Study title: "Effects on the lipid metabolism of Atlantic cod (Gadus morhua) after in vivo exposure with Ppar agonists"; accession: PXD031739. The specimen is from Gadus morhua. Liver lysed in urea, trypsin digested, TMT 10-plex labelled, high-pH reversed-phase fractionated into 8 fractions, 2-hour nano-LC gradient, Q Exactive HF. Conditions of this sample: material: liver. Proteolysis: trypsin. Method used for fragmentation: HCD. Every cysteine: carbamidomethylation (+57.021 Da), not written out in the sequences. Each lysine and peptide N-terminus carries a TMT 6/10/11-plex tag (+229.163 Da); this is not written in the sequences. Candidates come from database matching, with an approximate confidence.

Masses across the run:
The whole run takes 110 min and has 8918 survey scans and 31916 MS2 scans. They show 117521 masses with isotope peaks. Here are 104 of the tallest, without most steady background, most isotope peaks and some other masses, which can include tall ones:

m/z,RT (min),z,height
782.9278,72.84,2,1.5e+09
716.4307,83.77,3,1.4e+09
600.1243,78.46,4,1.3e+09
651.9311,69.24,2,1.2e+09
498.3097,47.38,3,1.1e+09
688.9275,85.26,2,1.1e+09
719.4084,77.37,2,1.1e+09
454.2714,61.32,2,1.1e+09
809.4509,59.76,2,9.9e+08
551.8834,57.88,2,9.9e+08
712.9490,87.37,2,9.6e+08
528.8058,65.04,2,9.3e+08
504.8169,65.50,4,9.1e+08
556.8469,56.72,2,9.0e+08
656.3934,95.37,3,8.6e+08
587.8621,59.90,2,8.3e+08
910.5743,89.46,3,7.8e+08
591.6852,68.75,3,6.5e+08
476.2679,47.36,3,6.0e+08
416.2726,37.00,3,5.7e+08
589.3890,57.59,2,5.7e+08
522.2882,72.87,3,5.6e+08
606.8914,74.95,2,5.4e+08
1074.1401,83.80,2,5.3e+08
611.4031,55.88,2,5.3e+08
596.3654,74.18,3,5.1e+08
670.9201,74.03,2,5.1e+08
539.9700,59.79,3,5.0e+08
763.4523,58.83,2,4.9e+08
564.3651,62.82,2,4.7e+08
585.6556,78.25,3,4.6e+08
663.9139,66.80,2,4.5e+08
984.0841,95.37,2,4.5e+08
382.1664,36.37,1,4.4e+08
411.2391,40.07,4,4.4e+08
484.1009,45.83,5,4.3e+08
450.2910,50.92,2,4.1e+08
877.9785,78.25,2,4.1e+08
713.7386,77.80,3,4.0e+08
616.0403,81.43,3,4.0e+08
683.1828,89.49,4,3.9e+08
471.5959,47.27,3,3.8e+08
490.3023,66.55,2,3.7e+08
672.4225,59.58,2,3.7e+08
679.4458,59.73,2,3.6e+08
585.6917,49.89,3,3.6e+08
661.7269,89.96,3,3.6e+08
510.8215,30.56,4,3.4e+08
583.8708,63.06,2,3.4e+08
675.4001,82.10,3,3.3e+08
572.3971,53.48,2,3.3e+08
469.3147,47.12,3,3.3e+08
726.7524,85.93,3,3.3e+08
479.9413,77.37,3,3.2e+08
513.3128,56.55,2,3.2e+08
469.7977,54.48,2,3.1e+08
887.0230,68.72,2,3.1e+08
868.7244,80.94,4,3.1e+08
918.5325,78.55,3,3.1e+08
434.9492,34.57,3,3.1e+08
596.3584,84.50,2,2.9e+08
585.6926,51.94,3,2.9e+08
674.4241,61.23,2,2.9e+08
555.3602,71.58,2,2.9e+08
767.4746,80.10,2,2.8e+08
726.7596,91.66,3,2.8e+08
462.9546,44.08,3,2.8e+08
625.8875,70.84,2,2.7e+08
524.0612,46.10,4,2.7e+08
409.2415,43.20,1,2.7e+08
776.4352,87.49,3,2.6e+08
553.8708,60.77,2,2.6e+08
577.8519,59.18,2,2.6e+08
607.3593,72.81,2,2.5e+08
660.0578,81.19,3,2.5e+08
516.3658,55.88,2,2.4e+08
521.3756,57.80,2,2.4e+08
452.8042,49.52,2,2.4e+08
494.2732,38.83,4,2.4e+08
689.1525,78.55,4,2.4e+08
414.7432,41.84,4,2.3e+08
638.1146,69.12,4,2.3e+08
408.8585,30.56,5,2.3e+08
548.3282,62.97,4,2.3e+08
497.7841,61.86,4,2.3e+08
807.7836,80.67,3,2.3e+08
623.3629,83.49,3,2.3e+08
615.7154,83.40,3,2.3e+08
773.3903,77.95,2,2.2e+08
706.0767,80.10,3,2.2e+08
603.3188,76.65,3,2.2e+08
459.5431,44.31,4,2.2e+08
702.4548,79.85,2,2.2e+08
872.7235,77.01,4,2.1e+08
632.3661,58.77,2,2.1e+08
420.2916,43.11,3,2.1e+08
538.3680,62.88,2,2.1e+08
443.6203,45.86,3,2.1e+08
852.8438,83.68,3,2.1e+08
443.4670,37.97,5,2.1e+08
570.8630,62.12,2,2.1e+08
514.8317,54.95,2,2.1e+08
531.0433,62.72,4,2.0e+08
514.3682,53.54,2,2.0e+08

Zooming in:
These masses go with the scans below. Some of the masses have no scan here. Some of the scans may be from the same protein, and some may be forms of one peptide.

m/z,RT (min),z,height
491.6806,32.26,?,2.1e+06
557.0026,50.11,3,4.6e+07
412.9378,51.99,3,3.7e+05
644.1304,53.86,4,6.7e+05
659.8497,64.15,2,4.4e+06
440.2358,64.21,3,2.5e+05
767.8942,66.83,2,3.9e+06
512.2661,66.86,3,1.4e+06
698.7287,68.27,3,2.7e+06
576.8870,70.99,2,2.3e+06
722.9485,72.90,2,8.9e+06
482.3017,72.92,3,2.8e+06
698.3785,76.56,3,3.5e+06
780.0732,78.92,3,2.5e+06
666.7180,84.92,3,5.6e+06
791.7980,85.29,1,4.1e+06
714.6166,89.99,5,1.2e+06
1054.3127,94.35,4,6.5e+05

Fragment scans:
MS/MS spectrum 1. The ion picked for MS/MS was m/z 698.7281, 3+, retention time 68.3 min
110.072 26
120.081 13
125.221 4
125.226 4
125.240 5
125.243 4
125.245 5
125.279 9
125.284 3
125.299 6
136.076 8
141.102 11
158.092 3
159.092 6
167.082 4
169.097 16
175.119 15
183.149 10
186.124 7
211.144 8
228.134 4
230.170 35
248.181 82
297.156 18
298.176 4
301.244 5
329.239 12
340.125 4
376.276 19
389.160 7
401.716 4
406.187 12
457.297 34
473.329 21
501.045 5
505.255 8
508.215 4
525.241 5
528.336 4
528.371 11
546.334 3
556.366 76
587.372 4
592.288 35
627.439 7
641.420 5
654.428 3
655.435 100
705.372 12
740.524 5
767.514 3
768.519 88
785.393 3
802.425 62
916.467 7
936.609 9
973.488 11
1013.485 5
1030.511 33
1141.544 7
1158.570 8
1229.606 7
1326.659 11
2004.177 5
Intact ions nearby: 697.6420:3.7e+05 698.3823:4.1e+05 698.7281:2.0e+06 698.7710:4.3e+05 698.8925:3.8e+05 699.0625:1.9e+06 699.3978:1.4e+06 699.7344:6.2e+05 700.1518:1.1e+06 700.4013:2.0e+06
Matches: {"VQVVLPAQGGNPLSVCAR": "99%"}
Identified fragments: 175.119: y1, 406.187: y3, 505.255: y4, 592.288: y5, 705.372: y6, 802.425: y7, 401.716: y7++, 916.467: y8, 973.488: y9, 1030.511: y10, 1158.570: y11, 1229.606: y12, 1326.659: y13, 329.239: b1, 457.297: b2, 556.366: b3, 655.435: b4, 768.519: b5, 936.609: b7, 158.092: y1-NH3, 389.160: y3-NH3, 785.393: y7-NH3, 1013.485: y10-NH3, 1141.544: y11-NH3, 301.244: a1, 528.371: a3, 627.439: a4, 740.524: a5, 141.102: PA-CO internal, 169.097: PA internal, 183.149: LP-CO internal, 211.144: LP internal, 228.134: QV internal, 297.156: PAQ internal, 298.176: PLS internal, 525.241: PAQGGN internal, 230.170: intact tag

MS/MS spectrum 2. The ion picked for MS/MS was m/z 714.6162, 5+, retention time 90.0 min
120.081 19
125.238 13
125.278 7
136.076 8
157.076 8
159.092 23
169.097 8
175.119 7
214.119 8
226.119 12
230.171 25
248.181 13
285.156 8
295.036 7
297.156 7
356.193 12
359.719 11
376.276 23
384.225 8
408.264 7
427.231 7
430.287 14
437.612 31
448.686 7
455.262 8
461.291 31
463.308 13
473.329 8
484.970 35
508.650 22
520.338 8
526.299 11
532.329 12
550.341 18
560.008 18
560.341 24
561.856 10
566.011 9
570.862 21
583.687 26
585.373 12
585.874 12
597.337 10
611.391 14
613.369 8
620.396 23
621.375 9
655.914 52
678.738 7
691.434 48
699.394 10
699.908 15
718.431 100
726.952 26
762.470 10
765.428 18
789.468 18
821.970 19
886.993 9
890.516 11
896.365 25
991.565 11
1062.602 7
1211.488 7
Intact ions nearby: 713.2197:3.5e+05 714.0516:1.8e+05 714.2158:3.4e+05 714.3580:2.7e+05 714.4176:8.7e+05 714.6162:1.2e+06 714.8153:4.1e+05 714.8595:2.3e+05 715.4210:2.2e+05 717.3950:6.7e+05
Matches: {"KAPAAAATVAAAAATAAAAAAAVAAAATTAPASSK with an M+2 precursor": "90%"}
Identified fragments: 376.276: y1, 463.308: y2, 550.341: y3, 621.375: y4, 718.431: y5, 359.719: y5++, 789.468: y6, 890.516: y7, 991.565: y8, 1062.602: y9, 520.338: b7++, 570.862: b8++, 620.396: b9++, 655.914: b10++, 691.434: b11++, 726.952: b12++, 762.470: b13++, 532.329: y3-H2O, 561.856: b8-H2O++, 611.391: b9-H2O++, 169.097: AP internal, 214.119: AAA internal, 285.156: AAAA internal, 230.171: intact tag

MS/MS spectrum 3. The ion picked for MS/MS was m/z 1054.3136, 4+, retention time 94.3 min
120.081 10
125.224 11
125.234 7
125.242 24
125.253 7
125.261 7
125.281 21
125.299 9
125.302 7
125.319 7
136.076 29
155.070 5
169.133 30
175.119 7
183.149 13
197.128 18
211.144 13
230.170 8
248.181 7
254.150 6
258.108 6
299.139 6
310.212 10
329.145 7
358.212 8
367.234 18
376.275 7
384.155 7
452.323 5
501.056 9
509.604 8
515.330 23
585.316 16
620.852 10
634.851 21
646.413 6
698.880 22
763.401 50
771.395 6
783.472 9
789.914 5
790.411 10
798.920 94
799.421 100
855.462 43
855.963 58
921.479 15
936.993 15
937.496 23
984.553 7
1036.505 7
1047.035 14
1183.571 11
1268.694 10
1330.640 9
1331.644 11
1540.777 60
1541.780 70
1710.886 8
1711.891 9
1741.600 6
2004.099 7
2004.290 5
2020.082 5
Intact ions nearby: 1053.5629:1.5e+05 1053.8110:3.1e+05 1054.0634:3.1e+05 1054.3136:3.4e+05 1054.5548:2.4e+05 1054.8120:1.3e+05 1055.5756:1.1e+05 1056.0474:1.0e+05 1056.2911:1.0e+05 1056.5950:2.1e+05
Matches: {"VFVAHGGTNGVQEAIYYGVPVLGIPLFFDQYDNLLR with an M+3 precursor": "99%"}
Identified fragments: 175.119: y1, 515.330: y4, 921.479: y7, 1036.505: y8, 1183.571: y9, 1330.640: y10, 1540.777: y12, 1710.886: y14, 2020.082: y17, 646.413: b4, 783.472: b5, 585.316: b10++, 1268.694: b11, 634.851: b11++, 698.880: b12++, 763.401: b13++, 798.920: b14++, 855.462: b15++, 936.993: b16++, 1047.035: b18++, 789.914: b14-H2O++, 790.411: b14-NH3++, 169.133: VP-CO internal, 183.149: IP-CO internal, 197.128: VP internal, 211.144: IP internal, 254.150: GVP internal, 258.108: QE internal, 310.212: PVL internal, 329.145: QEA internal, 358.212: PLF internal, 367.234: PVLG internal, 384.155: YYG internal, 120.081: imm. F, 136.076: imm. Y, 230.170: intact tag, 799.421: b14++ 13C, 855.963: b15++ 13C, 937.496: b16++ 13C, 1331.644: y10 13C, 1541.780: y12 13C, 1711.891: y14 13C

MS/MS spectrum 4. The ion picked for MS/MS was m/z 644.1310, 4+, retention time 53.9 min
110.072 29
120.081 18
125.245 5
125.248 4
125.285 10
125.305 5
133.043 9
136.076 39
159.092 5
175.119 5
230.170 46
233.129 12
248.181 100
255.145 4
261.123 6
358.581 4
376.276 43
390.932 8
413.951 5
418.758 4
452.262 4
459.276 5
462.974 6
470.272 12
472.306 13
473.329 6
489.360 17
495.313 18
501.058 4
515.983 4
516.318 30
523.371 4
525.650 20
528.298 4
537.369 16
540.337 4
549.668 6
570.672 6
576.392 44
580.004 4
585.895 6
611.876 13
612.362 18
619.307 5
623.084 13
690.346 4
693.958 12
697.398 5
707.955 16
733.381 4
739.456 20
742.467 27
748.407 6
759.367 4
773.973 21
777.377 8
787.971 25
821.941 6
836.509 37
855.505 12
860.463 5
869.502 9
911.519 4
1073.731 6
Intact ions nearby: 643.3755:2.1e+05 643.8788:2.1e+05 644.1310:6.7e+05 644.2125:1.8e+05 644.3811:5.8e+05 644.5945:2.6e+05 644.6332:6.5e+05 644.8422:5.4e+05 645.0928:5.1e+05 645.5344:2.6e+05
Matches: {"KKEPPFCYPYSLK": "99%"}
Identified fragments: 376.276: y1, 489.360: y2, 576.392: y3, 739.456: y4, 836.509: y5, 418.758: y5++, 1073.731: b3, 537.369: b3++, 358.581: b3+++, 585.895: b4++, 390.932: b4+++, 707.955: b6++, 472.306: b6+++, 787.971: b7++, 525.650: b7+++, 869.502: b8++, 580.004: b8+++, 233.129: YP-CO internal, 261.123: YP internal, 120.081: imm. F, 133.043: imm. C(cam), 136.076: imm. Y, 230.170: intact tag

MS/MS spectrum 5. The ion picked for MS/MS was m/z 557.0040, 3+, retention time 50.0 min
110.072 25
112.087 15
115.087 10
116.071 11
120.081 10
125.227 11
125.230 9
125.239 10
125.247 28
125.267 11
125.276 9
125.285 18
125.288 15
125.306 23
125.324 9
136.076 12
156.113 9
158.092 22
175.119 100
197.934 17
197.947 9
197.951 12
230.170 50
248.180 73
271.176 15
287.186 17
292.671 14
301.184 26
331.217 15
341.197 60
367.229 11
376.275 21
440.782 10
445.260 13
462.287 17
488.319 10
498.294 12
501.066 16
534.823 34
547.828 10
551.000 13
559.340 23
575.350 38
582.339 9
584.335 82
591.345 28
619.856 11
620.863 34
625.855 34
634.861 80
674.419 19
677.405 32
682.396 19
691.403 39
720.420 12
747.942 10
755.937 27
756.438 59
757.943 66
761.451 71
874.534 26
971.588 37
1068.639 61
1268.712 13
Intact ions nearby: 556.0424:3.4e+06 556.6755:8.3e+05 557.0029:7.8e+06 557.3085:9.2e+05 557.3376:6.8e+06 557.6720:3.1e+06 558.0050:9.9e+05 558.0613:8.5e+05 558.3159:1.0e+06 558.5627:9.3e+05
Matches: {"TNRPPLSVSSLIR": "99%"}
Identified fragments: 175.119: y1, 488.319: y4, 575.350: y5, 674.419: y6, 761.451: y7, 874.534: y8, 971.588: y9, 1068.639: y10, 534.823: y10++, 331.217: b1, 445.260: b2, 301.184: b3++, 498.294: b7++, 547.828: b8++, 591.345: b9++, 1268.712: b10, 634.861: b10++, 691.403: b11++, 747.942: b12++, 158.092: y1-NH3, 271.176: y2-NH3, 584.335: b3-NH3, 292.671: b3-NH3++, 341.197: b4-NH3++, 582.339: b9-H2O++, 625.855: b10-H2O++, 682.396: b11-H2O++, 551.000: prec-H2O+++, 112.087: imm. R-NH3, 230.170: intact tag

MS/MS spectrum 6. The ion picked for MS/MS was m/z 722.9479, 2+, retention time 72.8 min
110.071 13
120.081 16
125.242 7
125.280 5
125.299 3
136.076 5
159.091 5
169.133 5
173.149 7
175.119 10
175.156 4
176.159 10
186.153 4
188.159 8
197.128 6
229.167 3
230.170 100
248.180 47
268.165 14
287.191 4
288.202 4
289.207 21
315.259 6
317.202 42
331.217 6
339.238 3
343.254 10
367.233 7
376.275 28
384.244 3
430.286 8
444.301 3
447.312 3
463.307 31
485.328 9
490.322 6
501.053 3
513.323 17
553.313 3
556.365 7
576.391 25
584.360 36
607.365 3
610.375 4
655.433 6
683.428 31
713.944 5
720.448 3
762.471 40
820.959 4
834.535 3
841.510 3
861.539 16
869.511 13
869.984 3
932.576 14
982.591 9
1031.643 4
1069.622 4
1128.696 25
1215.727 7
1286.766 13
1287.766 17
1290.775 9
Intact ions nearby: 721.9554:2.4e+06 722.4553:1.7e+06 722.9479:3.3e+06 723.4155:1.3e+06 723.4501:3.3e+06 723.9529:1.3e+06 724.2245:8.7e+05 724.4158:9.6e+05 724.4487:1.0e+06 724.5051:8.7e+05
Matches: {"SPVAVWLSK": "99%"}
Identified fragments: 376.275: y1, 463.307: y2, 576.391: y3, 762.471: y4, 861.539: y5, 932.576: y6, 1031.643: y7, 1128.696: y8, 317.202: b1, 513.323: b3, 584.360: b4, 683.428: b5, 869.511: b6, 982.591: b7, 1069.622: b8, 289.207: a1, 485.328: a3, 556.365: a4, 655.433: a5, 841.510: a6, 713.944: prec-H2O++, 169.133: PV-CO internal, 197.128: PV internal, 268.165: PVA internal, 367.233: PVAV internal, 553.313: PVAVW internal, 159.091: imm. W, 230.170: intact tag

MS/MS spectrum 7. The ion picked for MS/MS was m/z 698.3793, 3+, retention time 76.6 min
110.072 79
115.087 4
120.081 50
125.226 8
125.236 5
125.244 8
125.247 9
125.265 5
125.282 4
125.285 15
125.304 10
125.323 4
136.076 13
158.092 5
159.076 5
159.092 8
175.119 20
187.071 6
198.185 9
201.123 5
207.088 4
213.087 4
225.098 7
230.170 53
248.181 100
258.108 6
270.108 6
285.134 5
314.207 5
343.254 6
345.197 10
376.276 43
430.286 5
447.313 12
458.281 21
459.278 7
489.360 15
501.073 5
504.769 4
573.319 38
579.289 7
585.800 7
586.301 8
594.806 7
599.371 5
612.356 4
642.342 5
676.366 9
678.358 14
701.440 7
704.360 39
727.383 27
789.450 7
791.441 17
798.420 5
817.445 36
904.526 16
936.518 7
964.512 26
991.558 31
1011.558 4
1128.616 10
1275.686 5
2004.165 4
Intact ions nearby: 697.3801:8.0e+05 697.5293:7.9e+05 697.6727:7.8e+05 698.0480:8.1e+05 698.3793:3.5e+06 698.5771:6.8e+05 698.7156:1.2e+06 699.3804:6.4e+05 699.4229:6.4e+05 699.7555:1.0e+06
Matches: {"TQNMLFHSLIVFQER with an M+1 precursor": "99%"}
Identified fragments: 175.119: y1, 579.289: y4, 678.358: y5, 791.441: y6, 904.526: y7, 991.558: y8, 1128.616: y9, 1275.686: y10, 459.278: b2, 573.319: b3, 704.360: b4, 817.445: b5, 964.512: b6, 594.806: b8++, 158.092: y1-NH3, 585.800: b8-H2O++, 642.342: b9-H2O++, 676.366: a4, 789.450: a5, 936.518: a6, 201.123: SL internal, 207.088: HS-H2O internal, 225.098: HS internal, 258.108: QE internal, 285.134: FH internal, 314.207: SLI internal, 110.072: imm. H, 120.081: imm. F, 230.170: intact tag, 586.301: b8-H2O++ 13C

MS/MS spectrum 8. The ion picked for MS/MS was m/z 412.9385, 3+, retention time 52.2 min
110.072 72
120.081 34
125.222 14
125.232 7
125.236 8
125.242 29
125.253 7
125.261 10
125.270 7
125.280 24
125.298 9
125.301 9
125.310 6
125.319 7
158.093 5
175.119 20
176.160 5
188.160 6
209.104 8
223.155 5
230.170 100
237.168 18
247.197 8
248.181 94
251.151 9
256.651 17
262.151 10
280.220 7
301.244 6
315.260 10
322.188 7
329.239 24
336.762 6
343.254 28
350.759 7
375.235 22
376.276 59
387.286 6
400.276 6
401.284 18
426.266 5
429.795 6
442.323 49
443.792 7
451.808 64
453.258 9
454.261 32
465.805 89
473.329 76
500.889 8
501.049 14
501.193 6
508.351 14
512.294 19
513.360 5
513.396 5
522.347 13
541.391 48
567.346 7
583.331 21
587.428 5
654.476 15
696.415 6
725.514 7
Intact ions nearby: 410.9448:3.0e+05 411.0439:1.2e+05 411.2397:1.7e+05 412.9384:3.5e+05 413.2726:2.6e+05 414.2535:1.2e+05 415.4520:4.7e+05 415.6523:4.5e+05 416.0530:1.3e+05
Matches: {"VLVLAHLSR": "99%"}
Identified fragments: 175.119: y1, 262.151: y2, 375.235: y3, 512.294: y4, 256.651: y4++, 583.331: y5, 696.415: y6, 329.239: b1, 442.323: b2, 541.391: b3, 654.476: b4, 725.514: b5, 158.093: y1-NH3, 301.244: a1, 513.396: a3, 322.188: LAH internal, 110.072: imm. H, 230.170: intact tag

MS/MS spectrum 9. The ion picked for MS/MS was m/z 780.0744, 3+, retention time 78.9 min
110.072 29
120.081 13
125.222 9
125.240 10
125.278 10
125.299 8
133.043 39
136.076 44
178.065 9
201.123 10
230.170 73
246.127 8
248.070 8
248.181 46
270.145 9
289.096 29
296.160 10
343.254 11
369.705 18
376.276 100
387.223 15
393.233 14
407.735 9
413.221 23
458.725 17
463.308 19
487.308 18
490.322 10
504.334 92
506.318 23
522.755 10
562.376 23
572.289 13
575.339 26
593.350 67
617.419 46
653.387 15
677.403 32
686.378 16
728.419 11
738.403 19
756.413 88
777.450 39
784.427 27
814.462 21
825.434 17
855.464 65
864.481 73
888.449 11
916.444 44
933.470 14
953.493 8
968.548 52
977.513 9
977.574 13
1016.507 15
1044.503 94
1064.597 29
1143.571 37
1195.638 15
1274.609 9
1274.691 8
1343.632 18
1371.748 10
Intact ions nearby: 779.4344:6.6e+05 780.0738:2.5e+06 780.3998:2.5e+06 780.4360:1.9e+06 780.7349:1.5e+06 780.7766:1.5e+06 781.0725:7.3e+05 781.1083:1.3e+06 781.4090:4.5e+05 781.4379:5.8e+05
Matches: {"YLSYCQVMSLSCLQK": "99%"}
Identified fragments: 376.276: y1, 504.334: y2, 617.419: y3, 777.450: y4, 864.481: y5, 977.574: y6, 1064.597: y7, 1195.638: y8, 393.233: b1, 506.318: b2, 593.350: b3, 756.413: b4, 916.444: b5, 1044.503: b6, 1143.571: b7, 1274.609: b8, 487.308: y2-NH3, 575.339: b3-H2O, 738.403: b4-H2O, 1343.632: b9-H2O, 728.419: a4, 888.449: a5, 1016.507: a6, 201.123: LS internal, 248.070: SC internal, 289.096: CQ internal, 133.043: imm. C(cam), 136.076: imm. Y, 230.170: intact tag

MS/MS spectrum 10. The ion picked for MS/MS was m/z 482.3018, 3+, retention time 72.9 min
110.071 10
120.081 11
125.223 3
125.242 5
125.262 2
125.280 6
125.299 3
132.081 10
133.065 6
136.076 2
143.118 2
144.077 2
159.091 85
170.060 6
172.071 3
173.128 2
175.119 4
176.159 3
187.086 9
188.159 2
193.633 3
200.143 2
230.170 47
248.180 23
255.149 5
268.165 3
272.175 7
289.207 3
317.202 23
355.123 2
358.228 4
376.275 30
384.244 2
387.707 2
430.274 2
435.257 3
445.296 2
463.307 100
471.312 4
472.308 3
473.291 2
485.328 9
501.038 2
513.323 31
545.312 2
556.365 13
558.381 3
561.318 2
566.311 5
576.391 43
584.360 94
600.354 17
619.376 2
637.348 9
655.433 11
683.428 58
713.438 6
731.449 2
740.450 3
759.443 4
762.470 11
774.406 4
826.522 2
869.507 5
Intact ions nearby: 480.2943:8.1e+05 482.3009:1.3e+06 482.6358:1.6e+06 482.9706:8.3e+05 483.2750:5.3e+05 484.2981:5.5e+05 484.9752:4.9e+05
The same neutral mass as scan 6, in a different charge state and at about the same time. Shared peaks include scan 6's b3, b4, b5, b6, y1, y2, y3 and y4.
Matches: {"SPVAVWLSK": "99%"}
Identified fragments: 376.275: y1, 463.307: y2, 576.391: y3, 762.470: y4, 317.202: b1, 513.323: b3, 584.360: b4, 683.428: b5, 869.507: b6, 445.296: y2-H2O, 558.381: y3-H2O, 289.207: a1, 485.328: a3, 556.365: a4, 655.433: a5, 268.165: PVA internal, 159.091: imm. W, 230.170: intact tag

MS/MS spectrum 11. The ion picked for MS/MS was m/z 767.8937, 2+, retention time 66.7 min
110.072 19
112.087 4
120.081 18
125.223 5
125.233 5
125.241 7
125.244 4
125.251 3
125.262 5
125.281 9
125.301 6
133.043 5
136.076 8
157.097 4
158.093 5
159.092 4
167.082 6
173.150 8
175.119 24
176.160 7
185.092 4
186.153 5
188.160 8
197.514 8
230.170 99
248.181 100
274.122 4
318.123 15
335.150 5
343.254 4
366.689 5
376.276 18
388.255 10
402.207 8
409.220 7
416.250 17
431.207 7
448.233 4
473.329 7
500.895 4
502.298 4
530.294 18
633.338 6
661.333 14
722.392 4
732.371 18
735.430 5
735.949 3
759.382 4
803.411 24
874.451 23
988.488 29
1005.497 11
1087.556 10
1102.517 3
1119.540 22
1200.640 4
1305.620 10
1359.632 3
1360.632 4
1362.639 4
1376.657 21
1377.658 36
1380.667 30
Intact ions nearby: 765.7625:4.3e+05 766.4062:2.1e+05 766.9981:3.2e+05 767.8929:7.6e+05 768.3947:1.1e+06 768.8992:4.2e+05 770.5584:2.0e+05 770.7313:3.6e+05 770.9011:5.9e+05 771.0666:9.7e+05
Matches: {"WNMAAANVLCR": "99%"}
Identified fragments: 175.119: y1, 335.150: y2, 448.233: y3, 1005.497: y9, 1119.540: y10, 416.250: b1, 530.294: b2, 661.333: b3, 732.371: b4, 803.411: b5, 874.451: b6, 988.488: b7, 1087.556: b8, 1200.640: b9, 158.093: y1-NH3, 318.123: y2-NH3, 431.207: y3-NH3, 1102.517: y10-NH3, 388.255: a1, 502.298: a2, 633.338: a3, 759.382: prec-NH3++, 274.122: MAA internal, 112.087: imm. R-NH3, 133.043: imm. C(cam), 159.092: imm. W, 230.170: intact tag

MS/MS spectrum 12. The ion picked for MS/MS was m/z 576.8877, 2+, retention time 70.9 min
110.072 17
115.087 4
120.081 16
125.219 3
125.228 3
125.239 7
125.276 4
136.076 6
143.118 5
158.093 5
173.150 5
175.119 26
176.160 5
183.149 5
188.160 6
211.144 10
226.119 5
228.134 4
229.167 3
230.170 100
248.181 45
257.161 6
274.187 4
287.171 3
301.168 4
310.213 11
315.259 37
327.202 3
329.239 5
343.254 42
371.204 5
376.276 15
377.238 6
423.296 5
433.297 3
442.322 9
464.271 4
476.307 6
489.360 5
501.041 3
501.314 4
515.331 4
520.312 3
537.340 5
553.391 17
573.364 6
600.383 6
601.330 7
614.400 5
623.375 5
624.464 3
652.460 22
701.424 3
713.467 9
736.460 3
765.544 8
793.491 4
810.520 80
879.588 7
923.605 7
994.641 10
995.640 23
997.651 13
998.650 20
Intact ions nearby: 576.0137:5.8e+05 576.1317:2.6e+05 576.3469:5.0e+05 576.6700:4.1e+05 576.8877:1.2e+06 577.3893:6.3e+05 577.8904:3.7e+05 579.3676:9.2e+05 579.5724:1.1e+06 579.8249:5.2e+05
Matches: {"LPLVLNVR": "99%"}
Identified fragments: 175.119: y1, 274.187: y2, 501.314: y4, 600.383: y5, 713.467: y6, 810.520: y7, 343.254: b1, 553.391: b3, 652.460: b4, 765.544: b5, 879.588: b6, 158.093: y1-NH3, 257.161: y2-NH3, 371.204: y3-NH3, 793.491: y7-NH3, 315.259: a1, 624.464: a4, 310.213: PLV internal, 327.202: VLN internal, 423.296: PLVL internal, 537.340: PLVLN internal, 230.170: intact tag
Probably co-isolated: VLMQSPQVVAAVVR (3+, m/z 576.01): 442.322: b2, 515.331: y5, 573.364: b3, 614.400: y6, 701.424: b4

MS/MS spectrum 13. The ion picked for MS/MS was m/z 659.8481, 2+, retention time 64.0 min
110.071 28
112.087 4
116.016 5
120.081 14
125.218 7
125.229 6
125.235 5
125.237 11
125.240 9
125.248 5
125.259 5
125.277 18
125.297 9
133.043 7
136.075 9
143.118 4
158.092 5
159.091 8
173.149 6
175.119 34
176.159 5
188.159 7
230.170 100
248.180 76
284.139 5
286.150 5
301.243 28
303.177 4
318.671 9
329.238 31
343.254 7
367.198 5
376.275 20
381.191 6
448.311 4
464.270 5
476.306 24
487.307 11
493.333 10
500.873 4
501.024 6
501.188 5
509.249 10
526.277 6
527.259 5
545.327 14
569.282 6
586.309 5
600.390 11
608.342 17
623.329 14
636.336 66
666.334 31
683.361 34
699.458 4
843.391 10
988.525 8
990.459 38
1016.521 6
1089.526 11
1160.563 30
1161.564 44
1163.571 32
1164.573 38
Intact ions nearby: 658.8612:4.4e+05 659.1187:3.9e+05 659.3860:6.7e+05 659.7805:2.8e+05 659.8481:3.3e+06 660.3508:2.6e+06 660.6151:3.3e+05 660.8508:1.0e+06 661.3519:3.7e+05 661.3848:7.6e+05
Matches: {"VFCPPWQR": "99%"}
Identified fragments: 175.119: y1, 303.177: y2, 586.309: y4, 683.361: y5, 843.391: y6, 990.459: y7, 329.238: b1, 476.306: b2, 636.336: b3, 1016.521: b6, 158.092: y1-NH3, 286.150: y2-NH3, 569.282: y4-NH3, 666.334: y5-NH3, 301.243: a1, 448.311: a2, 608.342: a3, 988.525: a6, 381.191: PPW internal, 509.249: PPWQ internal, 112.087: imm. R-NH3, 120.081: imm. F, 133.043: imm. C(cam), 159.091: imm. W, 230.170: intact tag

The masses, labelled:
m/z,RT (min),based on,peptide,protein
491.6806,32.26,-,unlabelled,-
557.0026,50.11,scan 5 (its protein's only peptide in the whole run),TNRPPLSVSSLIR,Ribosomal protein L18 (A0A8C4Z2C4) (rests on one peptide)
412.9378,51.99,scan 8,VLVLAHLSR,sec63
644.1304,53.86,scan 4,KKEPPFCYPYSLK,sec63
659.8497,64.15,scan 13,VFCPPWQR,trypsin (A0A8C5A0U0)
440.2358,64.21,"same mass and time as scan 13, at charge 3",VFCPPWQR,trypsin (A0A8C5A0U0)
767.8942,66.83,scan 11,WNMAAANVLCR,trypsin (A0A8C5A0U0)
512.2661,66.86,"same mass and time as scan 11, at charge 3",WNMAAANVLCR,trypsin (A0A8C5A0U0)
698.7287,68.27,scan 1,VQVVLPAQGGNPLSVCAR,trypsin (A0A8C5A0U0)
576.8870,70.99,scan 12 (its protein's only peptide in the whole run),LPLVLNVR,UDP-glucuronosyltransferase (A0A8C4ZBA7) (rests on one peptide)
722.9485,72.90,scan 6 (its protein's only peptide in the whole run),SPVAVWLSK,RFESD (rests on one peptide)
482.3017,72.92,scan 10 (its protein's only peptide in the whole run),SPVAVWLSK,RFESD (rests on one peptide)
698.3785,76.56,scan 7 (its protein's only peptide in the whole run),TQNMLFHSLIVFQER with an M+1 precursor,UDP-glucuronosyltransferase (A0A8C4ZBA7) (rests on one peptide)
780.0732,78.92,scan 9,YLSYCQVMSLSCLQK,trypsin (A0A8C5A0U0)
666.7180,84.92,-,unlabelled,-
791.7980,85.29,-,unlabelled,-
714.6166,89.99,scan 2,KAPAAAATVAAAAATAAAAAAAVAAAATTAPASSK with an M+2 precursor,sec63
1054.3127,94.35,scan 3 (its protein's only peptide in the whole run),VFVAHGGTNGVQEAIYYGVPVLGIPLFFDQYDNLLR with an M+3 precursor,UDP-glucuronosyltransferase (A0A8C4ZBA7) (rests on one peptide)

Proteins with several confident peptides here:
- Scans 1, 9, 11 and 13: 4 peptides of trypsin (A0A8C5A0U0). These scans cover residues 150-157, 187-201, 228-245 and 247-257 of its 699 residues.
- Scans 2, 4 and 8: 3 peptides of Translocation protein SEC63 homolog (sec63, A0A8C5FLP2). These scans cover residues 288-300, 303-311 and 531-565 of its 777 residues.
- Scans 3, 7 and 12: 3 peptides of UDP-glucuronosyltransferase (A0A8C4ZBA7). These scans cover residues 167-174, 210-224 and 369-404 of its 527 residues.